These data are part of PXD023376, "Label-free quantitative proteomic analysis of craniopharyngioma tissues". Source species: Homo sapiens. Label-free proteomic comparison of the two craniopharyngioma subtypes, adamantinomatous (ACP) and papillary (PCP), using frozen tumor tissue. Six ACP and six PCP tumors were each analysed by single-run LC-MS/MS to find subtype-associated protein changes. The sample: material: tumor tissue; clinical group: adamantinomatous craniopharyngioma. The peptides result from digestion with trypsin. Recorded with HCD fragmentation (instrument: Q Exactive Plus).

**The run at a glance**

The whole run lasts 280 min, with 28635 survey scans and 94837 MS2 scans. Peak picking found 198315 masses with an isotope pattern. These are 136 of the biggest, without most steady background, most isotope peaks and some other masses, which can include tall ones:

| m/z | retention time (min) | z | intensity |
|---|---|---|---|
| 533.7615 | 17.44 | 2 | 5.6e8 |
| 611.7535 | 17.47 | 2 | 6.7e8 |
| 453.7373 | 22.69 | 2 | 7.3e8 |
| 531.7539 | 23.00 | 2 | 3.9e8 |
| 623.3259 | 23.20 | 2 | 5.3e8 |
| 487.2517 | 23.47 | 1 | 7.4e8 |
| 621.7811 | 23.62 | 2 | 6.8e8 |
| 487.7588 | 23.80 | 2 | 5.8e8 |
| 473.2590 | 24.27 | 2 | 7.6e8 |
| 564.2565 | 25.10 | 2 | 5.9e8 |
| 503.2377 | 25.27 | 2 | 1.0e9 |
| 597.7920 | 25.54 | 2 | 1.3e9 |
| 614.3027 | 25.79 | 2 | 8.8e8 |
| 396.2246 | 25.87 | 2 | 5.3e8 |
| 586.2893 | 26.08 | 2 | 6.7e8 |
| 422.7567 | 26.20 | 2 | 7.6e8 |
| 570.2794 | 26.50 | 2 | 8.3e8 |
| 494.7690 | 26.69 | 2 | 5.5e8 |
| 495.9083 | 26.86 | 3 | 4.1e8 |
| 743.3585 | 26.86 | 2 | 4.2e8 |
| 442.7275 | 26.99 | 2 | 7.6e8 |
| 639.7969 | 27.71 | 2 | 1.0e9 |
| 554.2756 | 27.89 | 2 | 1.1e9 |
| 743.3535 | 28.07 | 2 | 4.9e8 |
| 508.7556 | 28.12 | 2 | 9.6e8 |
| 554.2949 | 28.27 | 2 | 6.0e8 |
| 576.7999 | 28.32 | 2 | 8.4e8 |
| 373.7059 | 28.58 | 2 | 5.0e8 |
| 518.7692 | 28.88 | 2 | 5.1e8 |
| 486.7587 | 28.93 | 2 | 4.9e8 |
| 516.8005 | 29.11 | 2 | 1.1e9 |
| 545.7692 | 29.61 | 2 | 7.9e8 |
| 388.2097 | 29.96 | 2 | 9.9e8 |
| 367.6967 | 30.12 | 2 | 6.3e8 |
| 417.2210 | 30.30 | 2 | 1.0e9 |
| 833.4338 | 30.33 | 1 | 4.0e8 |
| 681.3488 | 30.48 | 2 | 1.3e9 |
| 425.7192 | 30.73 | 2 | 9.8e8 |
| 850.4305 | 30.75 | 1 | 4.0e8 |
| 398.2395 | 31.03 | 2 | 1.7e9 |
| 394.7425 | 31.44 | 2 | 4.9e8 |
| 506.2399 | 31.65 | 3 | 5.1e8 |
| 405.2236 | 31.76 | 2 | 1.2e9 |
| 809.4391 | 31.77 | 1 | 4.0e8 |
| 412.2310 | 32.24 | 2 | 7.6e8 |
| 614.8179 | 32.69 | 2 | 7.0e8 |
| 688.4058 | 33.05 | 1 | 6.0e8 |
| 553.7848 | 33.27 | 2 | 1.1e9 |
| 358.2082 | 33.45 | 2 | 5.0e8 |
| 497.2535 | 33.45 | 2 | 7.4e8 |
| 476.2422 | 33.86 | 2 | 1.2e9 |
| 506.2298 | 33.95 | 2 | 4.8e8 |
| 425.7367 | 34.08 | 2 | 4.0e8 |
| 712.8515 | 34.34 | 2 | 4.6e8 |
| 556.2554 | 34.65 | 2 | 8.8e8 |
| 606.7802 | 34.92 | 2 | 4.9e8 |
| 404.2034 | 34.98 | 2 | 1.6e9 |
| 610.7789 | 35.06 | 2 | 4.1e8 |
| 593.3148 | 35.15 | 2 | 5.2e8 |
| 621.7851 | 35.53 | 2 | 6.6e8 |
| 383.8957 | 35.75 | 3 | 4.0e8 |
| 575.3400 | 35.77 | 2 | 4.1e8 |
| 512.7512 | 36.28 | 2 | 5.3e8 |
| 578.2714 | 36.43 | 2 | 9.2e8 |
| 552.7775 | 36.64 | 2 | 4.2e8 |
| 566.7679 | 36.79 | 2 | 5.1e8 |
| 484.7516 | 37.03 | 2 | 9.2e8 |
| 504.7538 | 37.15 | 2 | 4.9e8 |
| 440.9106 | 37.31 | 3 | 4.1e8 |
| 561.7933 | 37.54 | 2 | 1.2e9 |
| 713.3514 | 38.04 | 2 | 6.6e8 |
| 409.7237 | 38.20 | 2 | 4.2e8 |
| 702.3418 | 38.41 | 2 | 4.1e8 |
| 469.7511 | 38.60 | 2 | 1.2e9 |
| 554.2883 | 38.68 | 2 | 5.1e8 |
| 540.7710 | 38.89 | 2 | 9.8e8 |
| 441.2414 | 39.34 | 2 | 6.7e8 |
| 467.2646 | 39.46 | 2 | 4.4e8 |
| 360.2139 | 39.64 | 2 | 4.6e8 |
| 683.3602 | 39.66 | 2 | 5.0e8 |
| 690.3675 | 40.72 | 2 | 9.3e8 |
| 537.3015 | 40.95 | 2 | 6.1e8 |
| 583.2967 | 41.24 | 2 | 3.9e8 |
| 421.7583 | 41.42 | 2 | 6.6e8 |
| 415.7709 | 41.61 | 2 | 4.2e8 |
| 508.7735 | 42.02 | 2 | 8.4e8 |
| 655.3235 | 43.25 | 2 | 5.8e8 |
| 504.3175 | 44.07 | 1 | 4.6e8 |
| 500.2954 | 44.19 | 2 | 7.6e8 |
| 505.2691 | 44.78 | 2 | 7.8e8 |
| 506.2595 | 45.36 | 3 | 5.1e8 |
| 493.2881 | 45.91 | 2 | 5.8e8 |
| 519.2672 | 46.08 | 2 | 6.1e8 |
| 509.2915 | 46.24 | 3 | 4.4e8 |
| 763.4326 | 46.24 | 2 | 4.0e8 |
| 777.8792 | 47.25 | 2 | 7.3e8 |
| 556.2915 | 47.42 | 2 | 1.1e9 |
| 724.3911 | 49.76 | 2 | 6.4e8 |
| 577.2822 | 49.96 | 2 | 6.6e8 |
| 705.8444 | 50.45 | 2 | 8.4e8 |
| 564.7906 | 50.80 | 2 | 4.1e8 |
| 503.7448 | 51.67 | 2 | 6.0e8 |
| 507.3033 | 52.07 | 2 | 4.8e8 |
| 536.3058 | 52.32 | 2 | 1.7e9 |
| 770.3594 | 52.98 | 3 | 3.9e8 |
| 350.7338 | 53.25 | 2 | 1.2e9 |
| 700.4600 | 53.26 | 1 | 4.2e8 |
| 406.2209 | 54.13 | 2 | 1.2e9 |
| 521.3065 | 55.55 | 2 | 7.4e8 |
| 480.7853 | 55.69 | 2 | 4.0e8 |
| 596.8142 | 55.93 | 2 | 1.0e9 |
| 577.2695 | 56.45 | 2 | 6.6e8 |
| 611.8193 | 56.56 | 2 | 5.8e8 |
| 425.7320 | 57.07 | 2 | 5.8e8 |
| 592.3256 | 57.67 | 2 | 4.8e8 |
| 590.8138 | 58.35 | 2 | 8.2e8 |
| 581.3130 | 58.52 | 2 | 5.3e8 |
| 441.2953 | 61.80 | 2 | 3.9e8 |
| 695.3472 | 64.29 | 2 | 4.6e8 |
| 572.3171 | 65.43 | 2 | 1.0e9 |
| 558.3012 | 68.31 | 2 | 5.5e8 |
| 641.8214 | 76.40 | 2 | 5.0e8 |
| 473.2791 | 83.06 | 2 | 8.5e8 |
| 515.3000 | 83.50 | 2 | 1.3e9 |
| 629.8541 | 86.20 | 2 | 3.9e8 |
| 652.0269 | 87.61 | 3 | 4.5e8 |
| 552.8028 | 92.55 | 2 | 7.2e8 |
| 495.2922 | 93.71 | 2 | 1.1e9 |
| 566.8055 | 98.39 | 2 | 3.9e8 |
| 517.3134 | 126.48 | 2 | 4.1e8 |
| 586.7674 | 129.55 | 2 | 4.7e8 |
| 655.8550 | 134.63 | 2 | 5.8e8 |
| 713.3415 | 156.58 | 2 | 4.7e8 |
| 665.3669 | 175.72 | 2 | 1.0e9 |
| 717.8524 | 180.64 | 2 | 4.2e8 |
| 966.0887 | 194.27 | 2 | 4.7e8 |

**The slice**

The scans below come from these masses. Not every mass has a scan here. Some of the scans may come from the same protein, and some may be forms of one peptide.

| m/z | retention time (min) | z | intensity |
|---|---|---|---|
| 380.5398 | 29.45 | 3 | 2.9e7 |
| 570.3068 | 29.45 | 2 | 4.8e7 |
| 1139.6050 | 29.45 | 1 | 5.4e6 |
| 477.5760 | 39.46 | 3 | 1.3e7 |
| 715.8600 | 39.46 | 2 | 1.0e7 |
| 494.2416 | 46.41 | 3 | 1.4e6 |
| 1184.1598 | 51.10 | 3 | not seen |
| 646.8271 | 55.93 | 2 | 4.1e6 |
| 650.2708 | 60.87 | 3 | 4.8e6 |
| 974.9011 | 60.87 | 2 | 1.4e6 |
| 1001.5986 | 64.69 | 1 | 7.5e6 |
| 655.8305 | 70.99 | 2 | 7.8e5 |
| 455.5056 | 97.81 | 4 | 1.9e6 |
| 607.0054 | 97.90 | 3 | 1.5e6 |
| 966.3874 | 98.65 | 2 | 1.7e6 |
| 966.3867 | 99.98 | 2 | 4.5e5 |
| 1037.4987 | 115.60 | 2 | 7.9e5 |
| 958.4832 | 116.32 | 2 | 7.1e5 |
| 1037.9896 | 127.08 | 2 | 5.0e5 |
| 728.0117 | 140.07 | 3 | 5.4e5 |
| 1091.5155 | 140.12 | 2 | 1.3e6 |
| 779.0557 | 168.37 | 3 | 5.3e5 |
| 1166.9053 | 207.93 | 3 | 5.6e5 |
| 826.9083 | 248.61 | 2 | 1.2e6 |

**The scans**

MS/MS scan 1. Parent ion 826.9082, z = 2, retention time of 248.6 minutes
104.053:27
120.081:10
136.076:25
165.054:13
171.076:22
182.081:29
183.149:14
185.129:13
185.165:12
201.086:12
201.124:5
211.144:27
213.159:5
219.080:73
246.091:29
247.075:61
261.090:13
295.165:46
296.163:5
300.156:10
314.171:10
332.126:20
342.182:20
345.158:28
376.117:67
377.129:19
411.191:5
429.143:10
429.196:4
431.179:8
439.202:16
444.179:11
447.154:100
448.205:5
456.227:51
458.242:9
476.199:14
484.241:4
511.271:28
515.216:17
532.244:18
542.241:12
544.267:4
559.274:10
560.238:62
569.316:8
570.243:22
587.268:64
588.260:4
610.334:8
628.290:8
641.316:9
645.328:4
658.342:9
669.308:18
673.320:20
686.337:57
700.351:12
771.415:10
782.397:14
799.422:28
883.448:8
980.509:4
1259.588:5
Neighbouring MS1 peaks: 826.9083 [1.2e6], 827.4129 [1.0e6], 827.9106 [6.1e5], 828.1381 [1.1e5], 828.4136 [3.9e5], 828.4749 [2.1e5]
Call: DMEALLPLMNMVIY [almost certain, 99%]
From: PAT complex subunit CCDC47 (CCDC47, Q96A33)
Labelled peaks:
104.053:27 (Imm-M)
120.081:10 (?)
136.076:25 (Imm-Y)
165.054:13 (?)
171.076:22 (?)
182.081:29 (y1)
183.149:14 (LP-CO internal)
185.129:13 (AL internal)
185.165:12 (VI-CO internal)
201.086:12 (EA internal)
201.124:5 (?)
211.144:27 (LP internal)
213.159:5 (VI internal)
219.080:73 (a2)
246.091:29 (MN internal)
247.075:61 (b2)
261.090:13 (ME internal)
295.165:46 (y2)
296.163:5 (?)
300.156:10 (?)
314.171:10 (EAL internal)
332.126:20 (MEA internal)
342.182:20 (PLM internal)
345.158:28 (NMV internal)
376.117:67 (b3)
377.129:19 (MNM internal)
411.191:5 (?)
429.143:10 (b4-H2O)
429.196:4 (?)
431.179:8 (?)
439.202:16 (?)
444.179:11 (?)
447.154:100 (b4)
448.205:5 (?)
456.227:51 (PLMN internal)
458.242:9 (NMVI internal)
476.199:14 (MNMV internal)
484.241:4 (?)
511.271:28 (?)
515.216:17 (?)
532.244:18 (a5)
542.241:12 (?)
544.267:4 (?)
559.274:10 (?)
560.238:62 (b5)
569.316:8 (?)
570.243:22 (?)
587.268:64 (PLMNM internal)
588.260:4 (?)
610.334:8 (?)
628.290:8 (?)
641.316:9 (?)
645.328:4 (a6)
658.342:9 (?)
669.308:18 (?)
673.320:20 (b6)
686.337:57 (PLMNMV internal)
700.351:12 (?)
771.415:10 (?)
782.397:14 (?)
799.422:28 (?)
883.448:8 (?)
980.509:4 (?)
1259.588:5 (b11)

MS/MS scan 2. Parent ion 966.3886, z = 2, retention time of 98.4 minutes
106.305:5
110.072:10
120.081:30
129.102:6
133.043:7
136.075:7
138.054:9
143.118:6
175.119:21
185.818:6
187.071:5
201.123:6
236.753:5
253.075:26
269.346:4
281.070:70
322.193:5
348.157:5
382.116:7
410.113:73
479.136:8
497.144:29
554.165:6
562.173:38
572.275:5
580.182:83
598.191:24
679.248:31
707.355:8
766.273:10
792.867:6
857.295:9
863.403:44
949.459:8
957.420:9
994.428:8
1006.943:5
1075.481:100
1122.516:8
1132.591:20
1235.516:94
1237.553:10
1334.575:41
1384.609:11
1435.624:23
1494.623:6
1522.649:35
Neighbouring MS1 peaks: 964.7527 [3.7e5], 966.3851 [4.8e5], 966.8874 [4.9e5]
Call: C[Pyro-carbamidomethyl]HESTVC[Carbamidomethyl]PDYQSYFR [more likely than not, 75%]; alternatively something unlisted [less likely, 25%]
From: Keratin, type I cuticular Ha7 (KRT37, O76014) (or a close relative), if the peptide is right
Labelled peaks:
106.305:5 (?)
110.072:10 (Imm-H)
120.081:30 (Imm-F)
129.102:6 (?)
133.043:7 (Imm-C(cam))
136.075:7 (Imm-Y)
138.054:9 (?)
143.118:6 (?)
175.119:21 (y1)
185.818:6 (?)
187.071:5 (?)
201.123:6 (TV internal)
236.753:5 (?)
253.075:26 (a2)
269.346:4 (?)
281.070:70 (b2)
322.193:5 (?)
348.157:5 (?)
382.116:7 (a3)
410.113:73 (b3)
479.136:8 (b4-H2O)
497.144:29 (b4)
554.165:6 (?)
562.173:38 (?)
572.275:5 (y4)
580.182:83 (b5-H2O)
598.191:24 (b5)
679.248:31 (b6-H2O)
707.355:8 (?)
766.273:10 (?)
792.867:6 (?)
857.295:9 (b7)
863.403:44 (y6)
949.459:8 (?)
957.420:9 (?)
994.428:8 (?)
1006.943:5 (?)
1075.481:100 (y8)
1122.516:8 (?)
1132.591:20 (?)
1235.516:94 (y9)
1237.553:10 (?)
1334.575:41 (y10)
1384.609:11 (?)
1435.624:23 (y11)
1494.623:6 (?)
1522.649:35 (y12)

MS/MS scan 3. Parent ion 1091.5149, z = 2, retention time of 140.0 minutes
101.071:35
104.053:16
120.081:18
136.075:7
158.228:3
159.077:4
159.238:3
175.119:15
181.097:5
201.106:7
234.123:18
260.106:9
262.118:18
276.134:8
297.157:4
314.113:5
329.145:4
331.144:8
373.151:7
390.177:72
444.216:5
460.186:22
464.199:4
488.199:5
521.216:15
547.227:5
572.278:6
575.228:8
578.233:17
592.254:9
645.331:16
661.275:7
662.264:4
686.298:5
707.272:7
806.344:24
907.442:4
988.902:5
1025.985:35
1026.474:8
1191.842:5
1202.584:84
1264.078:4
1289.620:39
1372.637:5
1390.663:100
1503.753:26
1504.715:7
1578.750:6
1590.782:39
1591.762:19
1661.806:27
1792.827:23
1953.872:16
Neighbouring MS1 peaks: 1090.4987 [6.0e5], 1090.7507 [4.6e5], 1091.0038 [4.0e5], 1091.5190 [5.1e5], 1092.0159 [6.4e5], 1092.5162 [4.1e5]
Call: NFQMASITSPSLVVEC[Carbamidomethyl]GGER [almost certain, 99%]
From: Myoferlin (MYOF, Q9NZM1)
Labelled peaks:
101.071:35 (Imm-Q)
104.053:16 (Imm-M)
120.081:18 (Imm-F)
136.075:7 (?)
158.228:3 (?)
159.077:4 (AS internal)
159.238:3 (?)
175.119:15 (y1)
181.097:5 (?)
201.106:7 (?)
234.123:18 (a2)
260.106:9 (QM internal)
262.118:18 (b2)
276.134:8 (FQ internal)
297.157:4 (?)
314.113:5 (?)
329.145:4 (?)
331.144:8 (QMA internal)
373.151:7 (b3-NH3)
390.177:72 (b3)
444.216:5 (?)
460.186:22 (?)
464.199:4 (?)
488.199:5 (?)
521.216:15 (b4)
547.227:5 (?)
572.278:6 (?)
575.228:8 (b5-NH3)
578.233:17 (y5)
592.254:9 (b5)
645.331:16 (?)
661.275:7 (b6-H2O)
662.264:4 (b6-NH3)
686.298:5 (?)
707.272:7 (y6)
806.344:24 (y7)
907.442:4 (?)
988.902:5 (?)
1025.985:35 (y19-NH3++)
1026.474:8 (?)
1191.842:5 (?)
1202.584:84 (y11)
1264.078:4 (?)
1289.620:39 (y12)
1372.637:5 (y13-H2O)
1390.663:100 (y13)
1503.753:26 (y14)
1504.715:7 (?)
1578.750:6 (?)
1590.782:39 (y15)
1591.762:19 (?)
1661.806:27 (y16)
1792.827:23 (?)
1953.872:16 (?)

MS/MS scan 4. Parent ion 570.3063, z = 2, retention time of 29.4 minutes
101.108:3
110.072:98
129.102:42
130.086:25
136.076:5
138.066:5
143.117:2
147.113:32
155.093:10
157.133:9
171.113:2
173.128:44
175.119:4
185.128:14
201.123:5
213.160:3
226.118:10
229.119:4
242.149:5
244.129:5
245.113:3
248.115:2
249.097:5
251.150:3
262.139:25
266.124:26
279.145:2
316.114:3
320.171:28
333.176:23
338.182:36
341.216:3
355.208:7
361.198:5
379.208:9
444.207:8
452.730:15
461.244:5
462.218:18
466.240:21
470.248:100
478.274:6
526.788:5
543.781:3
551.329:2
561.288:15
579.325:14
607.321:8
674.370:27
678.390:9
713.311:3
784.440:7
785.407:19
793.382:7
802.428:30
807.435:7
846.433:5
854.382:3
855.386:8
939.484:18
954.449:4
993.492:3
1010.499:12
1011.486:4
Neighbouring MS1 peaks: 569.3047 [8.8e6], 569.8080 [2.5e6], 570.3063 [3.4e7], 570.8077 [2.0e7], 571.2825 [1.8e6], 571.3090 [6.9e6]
Call: SLHQLVEADK [almost certain, 99%]
From: Keratin, type I cuticular Ha7 (KRT37, O76014) (or a close relative)
Labelled peaks:
101.108:3 (Imm-K)
110.072:98 (Imm-H)
129.102:42 (y1-H2O)
130.086:25 (y1-NH3)
136.076:5 (?)
138.066:5 (?)
143.117:2 (?)
147.113:32 (y1)
155.093:10 (?)
157.133:9 (?)
171.113:2 (?)
173.128:44 (a2)
175.119:4 (?)
185.128:14 (?)
201.123:5 (b2)
213.160:3 (LV internal)
226.118:10 (?)
229.119:4 (VE internal)
242.149:5 (QL internal)
244.129:5 (y2-H2O)
245.113:3 (y2-NH3)
248.115:2 (?)
249.097:5 (?)
251.150:3 (LH internal)
262.139:25 (y2)
266.124:26 (HQ internal)
279.145:2 (?)
316.114:3 (EAD internal)
320.171:28 (b3-H2O)
333.176:23 (y3)
338.182:36 (b3)
341.216:3 (QLV internal)
355.208:7 (?)
361.198:5 (?)
379.208:9 (LHQ internal)
444.207:8 (y4-H2O)
452.730:15 (?)
461.244:5 (y8-H2O++)
462.218:18 (y4)
466.240:21 (b4)
470.248:100 (y8++)
478.274:6 (HQLV internal)
526.788:5 (y9++)
543.781:3 (?)
551.329:2 (a5)
561.288:15 (y5)
579.325:14 (b5)
607.321:8 (?)
674.370:27 (y6)
678.390:9 (b6)
713.311:3 (?)
784.440:7 (?)
785.407:19 (y7-NH3)
793.382:7 (?)
802.428:30 (y7)
807.435:7 (b7)
846.433:5 (?)
854.382:3 (?)
855.386:8 (?)
939.484:18 (y8)
954.449:4 (?)
993.492:3 (b9)
1010.499:12 (?)
1011.486:4 (?)

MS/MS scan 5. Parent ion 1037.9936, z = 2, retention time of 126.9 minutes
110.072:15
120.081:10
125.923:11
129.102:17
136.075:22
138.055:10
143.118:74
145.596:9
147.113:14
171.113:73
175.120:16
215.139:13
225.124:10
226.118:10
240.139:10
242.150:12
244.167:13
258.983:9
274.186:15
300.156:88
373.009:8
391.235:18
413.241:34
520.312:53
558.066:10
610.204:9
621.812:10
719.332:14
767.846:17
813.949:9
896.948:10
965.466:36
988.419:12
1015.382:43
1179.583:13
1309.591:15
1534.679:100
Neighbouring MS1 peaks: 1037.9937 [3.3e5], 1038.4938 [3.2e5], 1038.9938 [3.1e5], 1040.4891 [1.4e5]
Call: GLELQPQDNN[Deamidated]GLC[Carbamidomethyl]DPYIK [highly likely, 95%]
From: Myoferlin (MYOF, Q9NZM1)
Labelled peaks:
110.072:15 (?)
120.081:10 (?)
125.923:11 (?)
129.102:17 (y1-H2O)
136.075:22 (Imm-Y)
138.055:10 (?)
143.118:74 (a2)
145.596:9 (?)
147.113:14 (y1)
171.113:73 (b2)
175.120:16 (?)
215.139:13 (?)
225.124:10 (?)
226.118:10 (QP internal)
240.139:10 (?)
242.150:12 (LQ internal)
244.167:13 (?)
258.983:9 (?)
274.186:15 (?)
300.156:88 (b3)
373.009:8 (?)
391.235:18 (?)
413.241:34 (b4)
520.312:53 (y4)
558.066:10 (?)
610.204:9 (?)
621.812:10 (?)
719.332:14 (?)
767.846:17 (y13++)
813.949:9 (?)
896.948:10 (?)
965.466:36 (y8)
988.419:12 (?)
1015.382:43 (?)
1179.583:13 (?)
1309.591:15 (y11)
1534.679:100 (y13)

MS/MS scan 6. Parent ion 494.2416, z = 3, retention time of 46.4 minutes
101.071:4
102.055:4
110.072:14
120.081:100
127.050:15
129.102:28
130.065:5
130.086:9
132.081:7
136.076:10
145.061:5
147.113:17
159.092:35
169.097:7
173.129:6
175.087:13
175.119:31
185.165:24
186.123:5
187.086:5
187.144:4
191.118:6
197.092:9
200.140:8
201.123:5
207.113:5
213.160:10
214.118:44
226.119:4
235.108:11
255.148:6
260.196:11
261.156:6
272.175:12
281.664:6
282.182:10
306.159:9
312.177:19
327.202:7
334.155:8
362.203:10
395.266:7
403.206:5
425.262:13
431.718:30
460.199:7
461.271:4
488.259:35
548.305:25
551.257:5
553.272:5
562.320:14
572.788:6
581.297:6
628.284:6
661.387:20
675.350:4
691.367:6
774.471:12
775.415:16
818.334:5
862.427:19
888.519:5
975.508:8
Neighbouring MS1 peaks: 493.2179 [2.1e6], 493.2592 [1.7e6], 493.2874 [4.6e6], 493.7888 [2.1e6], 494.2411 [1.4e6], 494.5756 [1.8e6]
Call: GDFWLGNEHIHR [almost certain, 99%]
From: Angiopoietin-related protein 7 (ANGPTL7, O43827)
Labelled peaks:
101.071:4 (?)
102.055:4 (Imm-E)
110.072:14 (Imm-H)
120.081:100 (Imm-F)
127.050:15 (?)
129.102:28 (?)
130.065:5 (?)
130.086:9 (?)
132.081:7 (?)
136.076:10 (?)
145.061:5 (a2)
147.113:17 (?)
159.092:35 (Imm-W)
169.097:7 (?)
173.129:6 (?)
175.087:13 (?)
175.119:31 (y1)
185.165:24 (?)
186.123:5 (?)
187.086:5 (?)
187.144:4 (?)
191.118:6 (?)
197.092:9 (?)
200.140:8 (?)
201.123:5 (?)
207.113:5 (?)
213.160:10 (?)
214.118:44 (?)
226.119:4 (?)
235.108:11 (?)
255.148:6 (?)
260.196:11 (?)
261.156:6 (?)
272.175:12 (?)
281.664:6 (y4++)
282.182:10 (?)
306.159:9 (FW-CO internal)
312.177:19 (y2)
327.202:7 (?)
334.155:8 (FW internal)
362.203:10 (?)
395.266:7 (?)
403.206:5 (y6++)
425.262:13 (y3)
431.718:30 (y7++)
460.199:7 (?)
461.271:4 (?)
488.259:35 (y8++)
548.305:25 (?)
551.257:5 (?)
553.272:5 (?)
562.320:14 (y4)
572.788:6 (y9-NH3++)
581.297:6 (y9++)
628.284:6 (?)
661.387:20 (?)
675.350:4 (?)
691.367:6 (y5)
774.471:12 (?)
775.415:16 (?)
818.334:5 (?)
862.427:19 (y7)
888.519:5 (?)
975.508:8 (y8)

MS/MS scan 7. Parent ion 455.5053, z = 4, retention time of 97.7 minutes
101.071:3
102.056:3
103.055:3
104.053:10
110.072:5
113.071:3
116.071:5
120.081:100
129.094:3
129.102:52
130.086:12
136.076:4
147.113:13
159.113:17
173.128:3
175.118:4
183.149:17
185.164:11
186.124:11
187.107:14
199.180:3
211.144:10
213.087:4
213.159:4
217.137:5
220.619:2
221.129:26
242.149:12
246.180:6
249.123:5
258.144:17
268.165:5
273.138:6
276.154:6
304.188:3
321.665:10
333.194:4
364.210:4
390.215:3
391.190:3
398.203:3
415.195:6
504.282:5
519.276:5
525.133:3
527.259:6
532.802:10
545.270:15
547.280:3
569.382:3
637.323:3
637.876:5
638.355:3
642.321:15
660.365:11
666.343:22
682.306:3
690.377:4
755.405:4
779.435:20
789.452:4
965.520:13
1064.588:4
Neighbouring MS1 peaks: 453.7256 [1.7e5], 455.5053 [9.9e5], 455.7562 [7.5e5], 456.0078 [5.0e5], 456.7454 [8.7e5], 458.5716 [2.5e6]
Call: FGKPDPIVSVIFKDEK [almost certain, 99%]
From: Myoferlin (MYOF, Q9NZM1)
Labelled peaks:
101.071:3 (?)
102.056:3 (Imm-E)
103.055:3 (?)
104.053:10 (?)
110.072:5 (?)
113.071:3 (?)
116.071:5 (?)
120.081:100 (Imm-F)
129.094:3 (?)
129.102:52 (y1-H2O)
130.086:12 (y1-NH3)
136.076:4 (?)
147.113:13 (y1)
159.113:17 (VS-CO internal)
173.128:3 (?)
175.118:4 (?)
183.149:17 (PI-CO internal)
185.164:11 (IV-CO internal)
186.124:11 (GK internal)
187.107:14 (VS internal)
199.180:3 (?)
211.144:10 (PI internal)
213.087:4 (PD internal)
213.159:4 (IV internal)
217.137:5 (?)
220.619:2 (?)
221.129:26 (?)
242.149:12 (?)
246.180:6 (?)
249.123:5 (?)
258.144:17 (y2-H2O)
268.165:5 (?)
273.138:6 (b5++)
276.154:6 (y2)
304.188:3 (?)
321.665:10 (b6++)
333.194:4 (b3)
364.210:4 (?)
390.215:3 (y6++)
391.190:3 (?)
398.203:3 (GKPD internal)
415.195:6 (?)
504.282:5 (IFKD internal)
519.276:5 (y4)
525.133:3 (?)
527.259:6 (b5-H2O)
532.802:10 (y9++)
545.270:15 (b5)
547.280:3 (?)
569.382:3 (?)
637.323:3 (?)
637.876:5 (y11++)
638.355:3 (?)
642.321:15 (b6)
660.365:11 (?)
666.343:22 (y5)
682.306:3 (?)
690.377:4 (?)
755.405:4 (b7)
779.435:20 (y6)
789.452:4 (?)
965.520:13 (y8)
1064.588:4 (y9)

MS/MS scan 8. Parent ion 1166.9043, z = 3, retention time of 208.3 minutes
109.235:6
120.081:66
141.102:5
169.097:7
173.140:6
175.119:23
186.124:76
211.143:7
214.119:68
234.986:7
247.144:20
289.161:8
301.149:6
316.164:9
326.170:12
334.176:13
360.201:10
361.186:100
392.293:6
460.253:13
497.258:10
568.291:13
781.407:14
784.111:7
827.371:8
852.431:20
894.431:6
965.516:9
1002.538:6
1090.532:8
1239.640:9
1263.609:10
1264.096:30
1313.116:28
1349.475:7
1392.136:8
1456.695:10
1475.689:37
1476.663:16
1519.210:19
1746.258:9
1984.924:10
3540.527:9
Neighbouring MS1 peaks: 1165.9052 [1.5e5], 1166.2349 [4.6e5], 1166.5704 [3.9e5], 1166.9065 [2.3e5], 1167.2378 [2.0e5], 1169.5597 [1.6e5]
Call: NVFVSPIDVGC[Carbamidomethyl]QPVAEAN[Deamidated]AASMC[Carbamidomethyl]LLANVAHANR as its M+2 isotope [about even, 50%]; alternatively NVFVSPIDVGC[Carbamidomethyl]Q[Deamidated]PVAEANAASMC[Carbamidomethyl]LLANVAHANR as its M+2 isotope [about even, 40%]
From: Keratin, type I cuticular Ha7 (KRT37, O76014) (or a close relative)
Labelled peaks (best match):
109.235:6 (?)
120.081:66 (Imm-F)
141.102:5 (?)
169.097:7 (?)
173.140:6 (?)
175.119:23 (y1)
186.124:76 (a2)
211.143:7 (PI internal)
214.119:68 (b2)
234.986:7 (?)
247.144:20 (VF internal)
289.161:8 (y2)
301.149:6 (?)
316.164:9 (FVS-H2O internal)
326.170:12 (PID internal)
334.176:13 (FVS internal)
360.201:10 (y3)
361.186:100 (b3)
392.293:6 (?)
460.253:13 (b4)
497.258:10 (y4)
568.291:13 (y5)
781.407:14 (y7)
784.111:7 (?)
827.371:8 (?)
852.431:20 (y8)
894.431:6 (?)
965.516:9 (y9)
1002.538:6 (?)
1090.532:8 (?)
1239.640:9 (?)
1263.609:10 (y24++)
1264.096:30 (?)
1313.116:28 (y25++)
1349.475:7 (?)
1392.136:8 (?)
1456.695:10 (y13)
1475.689:37 (y28++)
1476.663:16 (?)
1519.210:19 (y29++)
1746.258:9 (?)
1984.924:10 (y19)
3540.527:9 (?)

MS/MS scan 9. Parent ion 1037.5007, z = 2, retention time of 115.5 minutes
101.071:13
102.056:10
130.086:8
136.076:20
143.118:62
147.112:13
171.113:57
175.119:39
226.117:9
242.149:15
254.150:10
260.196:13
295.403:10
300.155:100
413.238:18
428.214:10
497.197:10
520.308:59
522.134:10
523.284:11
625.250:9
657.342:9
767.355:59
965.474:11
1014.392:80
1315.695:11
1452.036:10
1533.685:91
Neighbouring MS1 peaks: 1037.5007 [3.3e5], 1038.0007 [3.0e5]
Against scan 5, the neutral mass is about 0.99 Da lighter. Shared peaks include that scan's b2, b3, b4, y1, y4 and y8. Shifted by that mass, divided by the ion's charge: scan 5's y13 to 1533.69, y13++ to 767.36.
Call: GLELQPQDNNGLC[Carbamidomethyl]DPYIK [highly likely, 90%]
From: Myoferlin (MYOF, Q9NZM1)
Labelled peaks:
101.071:13 (Imm-Q)
102.056:10 (Imm-E)
130.086:8 (y1-NH3)
136.076:20 (Imm-Y)
143.118:62 (a2)
147.112:13 (y1)
171.113:57 (b2)
175.119:39 (?)
226.117:9 (QP internal)
242.149:15 (LQ internal)
254.150:10 (?)
260.196:13 (y2)
295.403:10 (?)
300.155:100 (b3)
413.238:18 (b4)
428.214:10 (?)
497.197:10 (?)
520.308:59 (y4)
522.134:10 (?)
523.284:11 (b5-H2O)
625.250:9 (?)
657.342:9 (?)
767.355:59 (y13++)
965.474:11 (y8)
1014.392:80 (?)
1315.695:11 (?)
1452.036:10 (?)
1533.685:91 (y13)

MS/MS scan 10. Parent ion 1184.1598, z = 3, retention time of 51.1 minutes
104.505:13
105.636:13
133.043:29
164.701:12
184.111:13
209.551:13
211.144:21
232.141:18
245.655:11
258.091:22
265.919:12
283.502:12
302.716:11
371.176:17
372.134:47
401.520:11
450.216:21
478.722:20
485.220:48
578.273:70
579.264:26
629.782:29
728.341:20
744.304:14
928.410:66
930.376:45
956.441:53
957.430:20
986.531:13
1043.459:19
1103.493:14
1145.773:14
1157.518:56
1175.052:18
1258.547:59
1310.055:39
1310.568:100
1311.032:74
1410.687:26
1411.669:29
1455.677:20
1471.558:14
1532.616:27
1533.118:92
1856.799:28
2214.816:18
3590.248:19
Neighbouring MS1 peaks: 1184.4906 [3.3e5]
Call: LPC[Carbamidomethyl]NPC[Carbamidomethyl]STPASC[Carbamidomethyl]TSC[Carbamidomethyl]PSC[Carbamidomethyl]GPVTGGSPSGHGASMGR as its M+2 isotope [highly likely, 90%]
From: Keratin, type I cuticular Ha7 (KRT37, O76014) (or a close relative)
Labelled peaks:
104.505:13 (?)
105.636:13 (?)
133.043:29 (Imm-C(cam))
164.701:12 (?)
184.111:13 (?)
209.551:13 (?)
211.144:21 (b2)
232.141:18 (y2)
245.655:11 (?)
258.091:22 (PC[Carbamidomethyl] internal)
265.919:12 (?)
283.502:12 (?)
302.716:11 (?)
371.176:17 (b3)
372.134:47 (PC[Carbamidomethyl]N internal)
401.520:11 (?)
450.216:21 (y4)
478.722:20 (y10++)
485.220:48 (b4)
578.273:70 (y6)
579.264:26 (y13++)
629.782:29 (y14++)
728.341:20 (?)
744.304:14 (?)
928.410:66 (y20++)
930.376:45 (b8)
956.441:53 (y10)
957.430:20 (?)
986.531:13 (?)
1043.459:19 (y11)
1103.493:14 (?)
1145.773:14 (?)
1157.518:56 (y13)
1175.052:18 (?)
1258.547:59 (y14)
1310.055:39 (y27++)
1310.568:100 (?)
1311.032:74 (?)
1410.687:26 (?)
1411.669:29 (?)
1455.677:20 (?)
1471.558:14 (?)
1532.616:27 (y31++)
1533.118:92 (y31++ isotope)
1856.799:28 (?)
2214.816:18 (?)
3590.248:19 (?)

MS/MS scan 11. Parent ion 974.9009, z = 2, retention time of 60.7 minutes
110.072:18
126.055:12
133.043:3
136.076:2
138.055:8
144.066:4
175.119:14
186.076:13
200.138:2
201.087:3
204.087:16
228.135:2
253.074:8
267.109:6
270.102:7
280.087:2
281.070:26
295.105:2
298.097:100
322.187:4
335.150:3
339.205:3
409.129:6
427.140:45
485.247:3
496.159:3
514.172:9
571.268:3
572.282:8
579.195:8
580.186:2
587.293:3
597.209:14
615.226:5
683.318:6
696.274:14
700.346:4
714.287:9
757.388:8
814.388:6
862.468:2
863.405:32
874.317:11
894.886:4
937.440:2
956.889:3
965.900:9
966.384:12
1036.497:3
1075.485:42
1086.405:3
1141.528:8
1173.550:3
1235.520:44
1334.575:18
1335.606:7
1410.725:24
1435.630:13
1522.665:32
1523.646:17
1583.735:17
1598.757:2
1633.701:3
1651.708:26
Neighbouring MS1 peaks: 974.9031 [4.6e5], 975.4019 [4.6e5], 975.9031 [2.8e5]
Call: C[Carbamidomethyl]HESTVC[Carbamidomethyl]PDYQSYFR [almost certain, 99%]
From: Keratin, type I cuticular Ha7 (KRT37, O76014) (or a close relative)
Labelled peaks:
110.072:18 (Imm-H)
126.055:12 (?)
133.043:3 (a1)
136.076:2 (Imm-Y)
138.055:8 (?)
144.066:4 (?)
175.119:14 (y1)
186.076:13 (?)
200.138:2 (?)
201.087:3 (?)
204.087:16 (?)
228.135:2 (?)
253.074:8 (?)
267.109:6 (HE internal)
270.102:7 (a2)
280.087:2 (b2-H2O)
281.070:26 (?)
295.105:2 (?)
298.097:100 (b2)
322.187:4 (y2)
335.150:3 (?)
339.205:3 (?)
409.129:6 (b3-H2O)
427.140:45 (b3)
485.247:3 (y3)
496.159:3 (b4-H2O)
514.172:9 (b4)
571.268:3 (?)
572.282:8 (y4)
579.195:8 (?)
580.186:2 (?)
587.293:3 (?)
597.209:14 (b5-H2O)
615.226:5 (b5)
683.318:6 (y5-NH3)
696.274:14 (b6-H2O)
700.346:4 (y5)
714.287:9 (b6)
757.388:8 (?)
814.388:6 (?)
862.468:2 (?)
863.405:32 (y6)
874.317:11 (b7)
894.886:4 (y14++)
937.440:2 (?)
956.889:3 (?)
965.900:9 (precursor-H2O++)
966.384:12 (precursor-NH3++)
1036.497:3 (?)
1075.485:42 (y8)
1086.405:3 (b9)
1141.528:8 (?)
1173.550:3 (?)
1235.520:44 (y9)
1334.575:18 (y10)
1335.606:7 (?)
1410.725:24 (?)
1435.630:13 (y11)
1522.665:32 (y12)
1523.646:17 (?)
1583.735:17 (?)
1598.757:2 (?)
1633.701:3 (y13-H2O)
1651.708:26 (y13)

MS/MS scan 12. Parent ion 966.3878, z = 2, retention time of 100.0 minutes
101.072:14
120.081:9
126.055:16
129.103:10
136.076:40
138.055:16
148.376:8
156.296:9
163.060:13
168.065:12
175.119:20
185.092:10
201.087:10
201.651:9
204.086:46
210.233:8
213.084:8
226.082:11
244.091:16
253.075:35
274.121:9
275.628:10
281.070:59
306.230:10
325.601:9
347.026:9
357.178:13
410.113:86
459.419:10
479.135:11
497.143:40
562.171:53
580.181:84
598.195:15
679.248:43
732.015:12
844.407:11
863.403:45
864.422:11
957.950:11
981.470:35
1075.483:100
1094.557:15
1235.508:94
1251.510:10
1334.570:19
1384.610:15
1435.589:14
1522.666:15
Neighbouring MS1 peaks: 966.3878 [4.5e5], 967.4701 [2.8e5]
Against scan 11, this peptide measures about 17.03 Da lighter. Recurring here: that scan's y1, y6, y8, y9, y10 and y12. Moved by the same mass: scan 11's b2 to 281.07, b3 to 410.11, b4 to 497.14, b5 to 598.20.
Call: C[Pyro-carbamidomethyl]HESTVC[Carbamidomethyl]PDYQSYFR [more likely than not, 75%]; alternatively something unlisted [less likely, 25%]
From: Keratin, type I cuticular Ha7 (KRT37, O76014) (or a close relative), if the peptide is right
Labelled peaks:
101.072:14 (Imm-Q)
120.081:9 (Imm-F)
126.055:16 (?)
129.103:10 (?)
136.076:40 (Imm-Y)
138.055:16 (?)
148.376:8 (?)
156.296:9 (?)
163.060:13 (?)
168.065:12 (?)
175.119:20 (y1)
185.092:10 (?)
201.087:10 (?)
201.651:9 (?)
204.086:46 (?)
210.233:8 (?)
213.084:8 (?)
226.082:11 (?)
244.091:16 (?)
253.075:35 (a2)
274.121:9 (?)
275.628:10 (?)
281.070:59 (b2)
306.230:10 (?)
325.601:9 (?)
347.026:9 (?)
357.178:13 (?)
410.113:86 (b3)
459.419:10 (?)
479.135:11 (b4-H2O)
497.143:40 (b4)
562.171:53 (?)
580.181:84 (b5-H2O)
598.195:15 (b5)
679.248:43 (b6-H2O)
732.015:12 (?)
844.407:11 (?)
863.403:45 (y6)
864.422:11 (?)
957.950:11 (?)
981.470:35 (?)
1075.483:100 (y8)
1094.557:15 (?)
1235.508:94 (y9)
1251.510:10 (?)
1334.570:19 (y10)
1384.610:15 (?)
1435.589:14 (?)
1522.666:15 (y12)

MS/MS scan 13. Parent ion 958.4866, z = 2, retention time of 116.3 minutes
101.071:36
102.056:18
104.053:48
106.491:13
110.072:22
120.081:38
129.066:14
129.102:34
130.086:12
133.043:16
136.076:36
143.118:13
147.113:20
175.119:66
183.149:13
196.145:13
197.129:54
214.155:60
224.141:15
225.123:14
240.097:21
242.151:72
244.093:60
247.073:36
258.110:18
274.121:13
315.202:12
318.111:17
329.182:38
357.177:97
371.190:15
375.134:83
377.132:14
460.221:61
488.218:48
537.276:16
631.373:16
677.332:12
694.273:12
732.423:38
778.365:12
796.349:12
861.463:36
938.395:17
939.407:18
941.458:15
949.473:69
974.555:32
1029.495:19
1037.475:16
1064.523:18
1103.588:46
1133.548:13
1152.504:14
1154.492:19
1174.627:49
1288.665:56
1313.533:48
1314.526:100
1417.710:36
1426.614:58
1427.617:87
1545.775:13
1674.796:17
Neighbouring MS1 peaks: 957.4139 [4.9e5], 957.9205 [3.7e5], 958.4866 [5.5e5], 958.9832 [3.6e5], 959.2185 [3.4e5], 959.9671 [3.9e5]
Call: QLEQENAELETTLLER [almost certain, 99%]
From: Keratin, type I cuticular Ha7 (KRT37, O76014) (or a close relative)
Labelled peaks:
101.071:36 (a1)
102.056:18 (Imm-E)
104.053:48 (?)
106.491:13 (?)
110.072:22 (?)
120.081:38 (?)
129.066:14 (?)
129.102:34 (?)
130.086:12 (?)
133.043:16 (?)
136.076:36 (?)
143.118:13 (?)
147.113:20 (?)
175.119:66 (y1)
183.149:13 (?)
196.145:13 (?)
197.129:54 (?)
214.155:60 (a2)
224.141:15 (b2-H2O)
225.123:14 (b2-NH3)
240.097:21 (?)
242.151:72 (b2)
244.093:60 (?)
247.073:36 (?)
258.110:18 (?)
274.121:13 (?)
315.202:12 (?)
318.111:17 (?)
329.182:38 (?)
357.177:97 (?)
371.190:15 (b3)
375.134:83 (?)
377.132:14 (?)
460.221:61 (?)
488.218:48 (?)
537.276:16 (?)
631.373:16 (y5)
677.332:12 (?)
694.273:12 (?)
732.423:38 (y6)
778.365:12 (?)
796.349:12 (b7-NH3)
861.463:36 (y7)
938.395:17 (?)
939.407:18 (?)
941.458:15 (?)
949.473:69 (precursor-H2O++)
974.555:32 (y8)
1029.495:19 (?)
1037.475:16 (b9-H2O)
1064.523:18 (?)
1103.588:46 (y9)
1133.548:13 (?)
1152.504:14 (?)
1154.492:19 (?)
1174.627:49 (y10)
1288.665:56 (y11)
1313.533:48 (?)
1314.526:100 (?)
1417.710:36 (y12)
1426.614:58 (?)
1427.617:87 (?)
1545.775:13 (y13)
1674.796:17 (y14)
Probable co-eluting peptide: MDAGIIC[Carbamidomethyl]DVC[Carbamidomethyl]TC[Carbamidomethyl]ELQK, 2+, precursor 956.92. Ions: y1 147.11, b2 247.07, b3 318.11, b4 375.13, b5 488.22, y9 1152.50

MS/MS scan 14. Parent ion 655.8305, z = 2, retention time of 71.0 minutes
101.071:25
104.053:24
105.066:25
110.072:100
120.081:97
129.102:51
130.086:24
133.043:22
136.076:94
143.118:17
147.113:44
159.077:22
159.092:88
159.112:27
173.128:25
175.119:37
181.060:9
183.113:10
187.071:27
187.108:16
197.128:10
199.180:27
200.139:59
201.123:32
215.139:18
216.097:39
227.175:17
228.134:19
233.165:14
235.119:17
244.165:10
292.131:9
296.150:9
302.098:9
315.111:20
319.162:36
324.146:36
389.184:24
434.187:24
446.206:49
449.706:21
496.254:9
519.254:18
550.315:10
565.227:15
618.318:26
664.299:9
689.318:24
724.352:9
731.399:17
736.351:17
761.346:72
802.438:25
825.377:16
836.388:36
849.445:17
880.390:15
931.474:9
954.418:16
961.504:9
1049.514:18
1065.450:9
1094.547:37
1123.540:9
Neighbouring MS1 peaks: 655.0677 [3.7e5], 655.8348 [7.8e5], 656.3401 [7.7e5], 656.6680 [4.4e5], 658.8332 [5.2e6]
Call: LLWHPVMN[Deamidated]GDK [almost certain, 99%]
From: Myoferlin (MYOF, Q9NZM1)
Labelled peaks:
101.071:25 (?)
104.053:24 (Imm-M)
105.066:25 (?)
110.072:100 (Imm-H)
120.081:97 (?)
129.102:51 (y1-H2O)
130.086:24 (y1-NH3)
133.043:22 (?)
136.076:94 (?)
143.118:17 (?)
147.113:44 (y1)
159.077:22 (?)
159.092:88 (Imm-W)
159.112:27 (?)
173.128:25 (?)
175.119:37 (?)
181.060:9 (?)
183.113:10 (?)
187.071:27 (?)
187.108:16 (?)
197.128:10 (?)
199.180:27 (a2)
200.139:59 (?)
201.123:32 (?)
215.139:18 (?)
216.097:39 (?)
227.175:17 (b2)
228.134:19 (?)
233.165:14 (?)
235.119:17 (?)
244.165:10 (?)
292.131:9 (?)
296.150:9 (?)
302.098:9 (?)
315.111:20 (?)
319.162:36 (y3)
324.146:36 (?)
389.184:24 (?)
434.187:24 (y4)
446.206:49 (?)
449.706:21 (y8++)
496.254:9 (?)
519.254:18 (?)
550.315:10 (b4)
565.227:15 (y5)
618.318:26 (?)
664.299:9 (y6)
689.318:24 (?)
724.352:9 (?)
731.399:17 (?)
736.351:17 (?)
761.346:72 (y7)
802.438:25 (?)
825.377:16 (?)
836.388:36 (?)
849.445:17 (?)
880.390:15 (y8-H2O)
931.474:9 (?)
954.418:16 (?)
961.504:9 (?)
1049.514:18 (b9)
1065.450:9 (?)
1094.547:37 (?)
1123.540:9 (?)

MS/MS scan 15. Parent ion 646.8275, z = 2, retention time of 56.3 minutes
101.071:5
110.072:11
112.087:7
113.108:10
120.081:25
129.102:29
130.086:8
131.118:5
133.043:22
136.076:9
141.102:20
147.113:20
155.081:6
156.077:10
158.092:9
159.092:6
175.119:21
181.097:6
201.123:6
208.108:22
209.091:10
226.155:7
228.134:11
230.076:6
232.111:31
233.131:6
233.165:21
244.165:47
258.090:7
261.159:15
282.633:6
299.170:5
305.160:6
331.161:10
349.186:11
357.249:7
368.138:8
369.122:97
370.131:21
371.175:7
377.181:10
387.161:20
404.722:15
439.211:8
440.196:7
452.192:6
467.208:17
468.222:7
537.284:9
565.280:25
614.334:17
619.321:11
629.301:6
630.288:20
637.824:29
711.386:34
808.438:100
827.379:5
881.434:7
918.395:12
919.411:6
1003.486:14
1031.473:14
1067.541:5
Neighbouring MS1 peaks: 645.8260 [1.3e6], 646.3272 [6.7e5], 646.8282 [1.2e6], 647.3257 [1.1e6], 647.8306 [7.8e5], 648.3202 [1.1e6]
Call: QPC[Carbamidomethyl]VPPPC[Carbamidomethyl]LPK [almost certain, 99%]
From: Proline-rich protein 9 (PRR9, Q5T870)
Labelled peaks:
101.071:5 (a1)
110.072:11 (?)
112.087:7 (?)
113.108:10 (?)
120.081:25 (?)
129.102:29 (y1-H2O)
130.086:8 (y1-NH3)
131.118:5 (?)
133.043:22 (Imm-C(cam))
136.076:9 (?)
141.102:20 (?)
147.113:20 (y1)
155.081:6 (?)
156.077:10 (?)
158.092:9 (?)
159.092:6 (?)
175.119:21 (?)
181.097:6 (?)
201.123:6 (?)
208.108:22 (b2-H2O)
209.091:10 (b2-NH3)
226.155:7 (y2-H2O)
228.134:11 (?)
230.076:6 (?)
232.111:31 (?)
233.131:6 (?)
233.165:21 (?)
244.165:47 (y2)
258.090:7 (PC[Carbamidomethyl] internal)
261.159:15 (?)
282.633:6 (?)
299.170:5 (?)
305.160:6 (?)
331.161:10 (?)
349.186:11 (?)
357.249:7 (y3)
368.138:8 (b3-H2O)
369.122:97 (b3-NH3)
370.131:21 (?)
371.175:7 (PC[Carbamidomethyl]L internal)
377.181:10 (?)
387.161:20 (?)
404.722:15 (y7++)
439.211:8 (?)
440.196:7 (?)
452.192:6 (PPPC[Carbamidomethyl] internal)
467.208:17 (b4-H2O)
468.222:7 (?)
537.284:9 (?)
565.280:25 (PPPC[Carbamidomethyl]L internal)
614.334:17 (y5)
619.321:11 (?)
629.301:6 (?)
630.288:20 (?)
637.824:29 (precursor-H2O++)
711.386:34 (y6)
808.438:100 (y7)
827.379:5 (?)
881.434:7 (?)
918.395:12 (b8-H2O)
919.411:6 (?)
1003.486:14 (?)
1031.473:14 (b9-H2O)
1067.541:5 (y9)

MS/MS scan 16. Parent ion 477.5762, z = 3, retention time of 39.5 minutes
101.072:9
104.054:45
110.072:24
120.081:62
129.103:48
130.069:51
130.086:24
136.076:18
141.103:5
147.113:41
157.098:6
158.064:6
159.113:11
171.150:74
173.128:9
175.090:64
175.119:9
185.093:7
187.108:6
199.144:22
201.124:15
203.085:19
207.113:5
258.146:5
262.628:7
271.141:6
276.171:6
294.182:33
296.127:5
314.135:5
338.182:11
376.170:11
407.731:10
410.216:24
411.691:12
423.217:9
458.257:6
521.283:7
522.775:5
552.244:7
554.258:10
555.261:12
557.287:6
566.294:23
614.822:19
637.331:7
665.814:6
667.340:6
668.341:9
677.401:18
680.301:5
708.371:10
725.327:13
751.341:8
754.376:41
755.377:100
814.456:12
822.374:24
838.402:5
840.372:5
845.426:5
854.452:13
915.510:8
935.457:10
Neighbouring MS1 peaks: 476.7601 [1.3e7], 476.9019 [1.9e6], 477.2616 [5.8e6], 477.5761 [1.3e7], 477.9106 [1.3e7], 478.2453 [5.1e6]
Call: MAPSETHGAAAIFK [almost certain, 99%]
From: Myoferlin (MYOF, Q9NZM1)
Labelled peaks:
101.072:9 (?)
104.054:45 (Imm-M)
110.072:24 (Imm-H)
120.081:62 (Imm-F)
129.103:48 (y1-H2O)
130.069:51 (?)
130.086:24 (y1-NH3)
136.076:18 (?)
141.103:5 (?)
147.113:41 (y1)
157.098:6 (?)
158.064:6 (?)
159.113:11 (?)
171.150:74 (?)
173.128:9 (?)
175.090:64 (a2)
175.119:9 (?)
185.093:7 (?)
187.108:6 (?)
199.144:22 (?)
201.124:15 (?)
203.085:19 (b2)
207.113:5 (?)
258.146:5 (?)
262.628:7 (?)
271.141:6 (GAAA internal)
276.171:6 (y2-H2O)
294.182:33 (y2)
296.127:5 (PSE-H2O internal)
314.135:5 (PSE internal)
338.182:11 (?)
376.170:11 (?)
407.731:10 (y8++)
410.216:24 (y12+++)
411.691:12 (?)
423.217:9 (?)
458.257:6 (y9++)
521.283:7 (?)
522.775:5 (y10++)
552.244:7 (PSETH internal)
554.258:10 (?)
555.261:12 (?)
557.287:6 (y11-H2O++)
566.294:23 (y11++)
614.822:19 (y12++)
637.331:7 (?)
665.814:6 (?)
667.340:6 (?)
668.341:9 (?)
677.401:18 (y7)
680.301:5 (?)
708.371:10 (?)
725.327:13 (?)
751.341:8 (?)
754.376:41 (?)
755.377:100 (?)
814.456:12 (y8)
822.374:24 (?)
838.402:5 (?)
840.372:5 (?)
845.426:5 (?)
854.452:13 (?)
915.510:8 (y9)
935.457:10 (?)

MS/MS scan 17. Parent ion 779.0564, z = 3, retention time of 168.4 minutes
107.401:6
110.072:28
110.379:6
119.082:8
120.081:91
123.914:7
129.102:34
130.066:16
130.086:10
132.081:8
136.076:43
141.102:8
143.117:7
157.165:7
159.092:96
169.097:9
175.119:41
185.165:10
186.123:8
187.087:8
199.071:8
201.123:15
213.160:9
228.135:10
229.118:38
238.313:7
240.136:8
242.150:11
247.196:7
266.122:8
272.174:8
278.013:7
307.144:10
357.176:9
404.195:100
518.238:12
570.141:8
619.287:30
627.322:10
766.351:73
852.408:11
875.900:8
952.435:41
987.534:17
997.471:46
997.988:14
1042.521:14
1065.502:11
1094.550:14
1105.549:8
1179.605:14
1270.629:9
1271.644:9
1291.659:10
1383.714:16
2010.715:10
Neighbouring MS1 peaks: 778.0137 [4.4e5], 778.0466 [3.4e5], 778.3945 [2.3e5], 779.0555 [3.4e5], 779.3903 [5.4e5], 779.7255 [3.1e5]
Call: LDLPNRPETSFLWFTNPC[Carbamidomethyl]K [almost certain, 99%]
From: Myoferlin (MYOF, Q9NZM1)
Labelled peaks:
107.401:6 (?)
110.072:28 (?)
110.379:6 (?)
119.082:8 (?)
120.081:91 (Imm-F)
123.914:7 (?)
129.102:34 (y1-H2O)
130.066:16 (?)
130.086:10 (y1-NH3)
132.081:8 (?)
136.076:43 (?)
141.102:8 (?)
143.117:7 (?)
157.165:7 (?)
159.092:96 (Imm-W)
169.097:9 (?)
175.119:41 (?)
185.165:10 (?)
186.123:8 (?)
187.087:8 (?)
199.071:8 (?)
201.123:15 (a2)
213.160:9 (?)
228.135:10 (?)
229.118:38 (b2)
238.313:7 (?)
240.136:8 (?)
242.150:11 (?)
247.196:7 (?)
266.122:8 (?)
272.174:8 (?)
278.013:7 (?)
307.144:10 (y2)
357.176:9 (?)
404.195:100 (y3)
518.238:12 (y4)
570.141:8 (?)
619.287:30 (y5)
627.322:10 (b11-NH3++)
766.351:73 (y6)
852.408:11 (?)
875.900:8 (?)
952.435:41 (y7)
987.534:17 (?)
997.471:46 (y16++)
997.988:14 (?)
1042.521:14 (?)
1065.502:11 (y8)
1094.550:14 (?)
1105.549:8 (b10-H2O)
1179.605:14 (?)
1270.629:9 (b11)
1271.644:9 (?)
1291.659:10 (?)
1383.714:16 (b12)
2010.715:10 (?)

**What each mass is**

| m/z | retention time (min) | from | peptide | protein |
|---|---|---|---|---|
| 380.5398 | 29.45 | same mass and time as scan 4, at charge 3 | SLHQLVEADK | KRT37 (or a close relative) |
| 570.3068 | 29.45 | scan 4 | SLHQLVEADK | KRT37 (or a close relative) |
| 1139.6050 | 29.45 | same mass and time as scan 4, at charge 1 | SLHQLVEADK | KRT37 (or a close relative) |
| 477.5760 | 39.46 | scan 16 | MAPSETHGAAAIFK | MYOF |
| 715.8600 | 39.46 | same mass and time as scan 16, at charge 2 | MAPSETHGAAAIFK | MYOF |
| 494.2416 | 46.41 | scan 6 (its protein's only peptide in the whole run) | GDFWLGNEHIHR | ANGPTL7 (rests on one peptide) |
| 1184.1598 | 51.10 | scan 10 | LPC[Carbamidomethyl]NPC[Carbamidomethyl]STPASC[Carbamidomethyl]TSC[Carbamidomethyl]PSC[Carbamidomethyl]GPVTGGSPSGHGASMGR as its M+2 isotope | KRT37 (or a close relative) |
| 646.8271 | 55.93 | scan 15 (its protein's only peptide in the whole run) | QPC[Carbamidomethyl]VPPPC[Carbamidomethyl]LPK | PRR9 (rests on one peptide) |
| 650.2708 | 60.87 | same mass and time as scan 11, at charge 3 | C[Carbamidomethyl]HESTVC[Carbamidomethyl]PDYQSYFR | KRT37 (or a close relative) |
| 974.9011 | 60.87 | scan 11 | C[Carbamidomethyl]HESTVC[Carbamidomethyl]PDYQSYFR | KRT37 (or a close relative) |
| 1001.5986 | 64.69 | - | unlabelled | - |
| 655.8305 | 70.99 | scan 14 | LLWHPVMN[Deamidated]GDK | MYOF |
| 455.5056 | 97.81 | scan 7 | FGKPDPIVSVIFKDEK | MYOF |
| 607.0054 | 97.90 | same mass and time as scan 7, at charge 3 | FGKPDPIVSVIFKDEK | MYOF |
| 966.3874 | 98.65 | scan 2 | C[Pyro-carbamidomethyl]HESTVC[Carbamidomethyl]PDYQSYFR (uncertain) | KRT37 (or a close relative), if the peptide is right |
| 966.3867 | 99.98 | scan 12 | C[Pyro-carbamidomethyl]HESTVC[Carbamidomethyl]PDYQSYFR (uncertain) | KRT37 (or a close relative), if the peptide is right |
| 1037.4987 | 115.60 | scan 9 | GLELQPQDNNGLC[Carbamidomethyl]DPYIK | MYOF |
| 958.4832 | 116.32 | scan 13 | QLEQENAELETTLLER | KRT37 (or a close relative) |
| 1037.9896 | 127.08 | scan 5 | GLELQPQDNN[Deamidated]GLC[Carbamidomethyl]DPYIK | MYOF |
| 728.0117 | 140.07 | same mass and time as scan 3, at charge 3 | NFQMASITSPSLVVEC[Carbamidomethyl]GGER | MYOF |
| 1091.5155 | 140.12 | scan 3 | NFQMASITSPSLVVEC[Carbamidomethyl]GGER | MYOF |
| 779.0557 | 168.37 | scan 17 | LDLPNRPETSFLWFTNPC[Carbamidomethyl]K | MYOF |
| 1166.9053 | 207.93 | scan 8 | NVFVSPIDVGC[Carbamidomethyl]QPVAEAN[Deamidated]AASMC[Carbamidomethyl]LLANVAHANR as its M+2 isotope (uncertain) | KRT37 (or a close relative) |
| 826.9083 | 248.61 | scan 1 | DMEALLPLMNMVIY | CCDC47 |

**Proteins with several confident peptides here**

- Scans 3, 5, 7, 9, 14, 16 and 17: 6 peptides of Myoferlin (MYOF, Q9NZM1). These scans cover residues 17-32, 1080-1093, 1248-1258, 1318-1337, 1562-1579 and 1996-2014 of its 2061 residues.
- Scans 4, 8, 10, 11 and 13: 5 peptides of Keratin, type I cuticular Ha7 (KRT37, O76014). These scans cover residues 22-54, 124-139, 142-156, 198-207 and 415-449 of its 449 residues. Scans 2 and 12 may belong here too.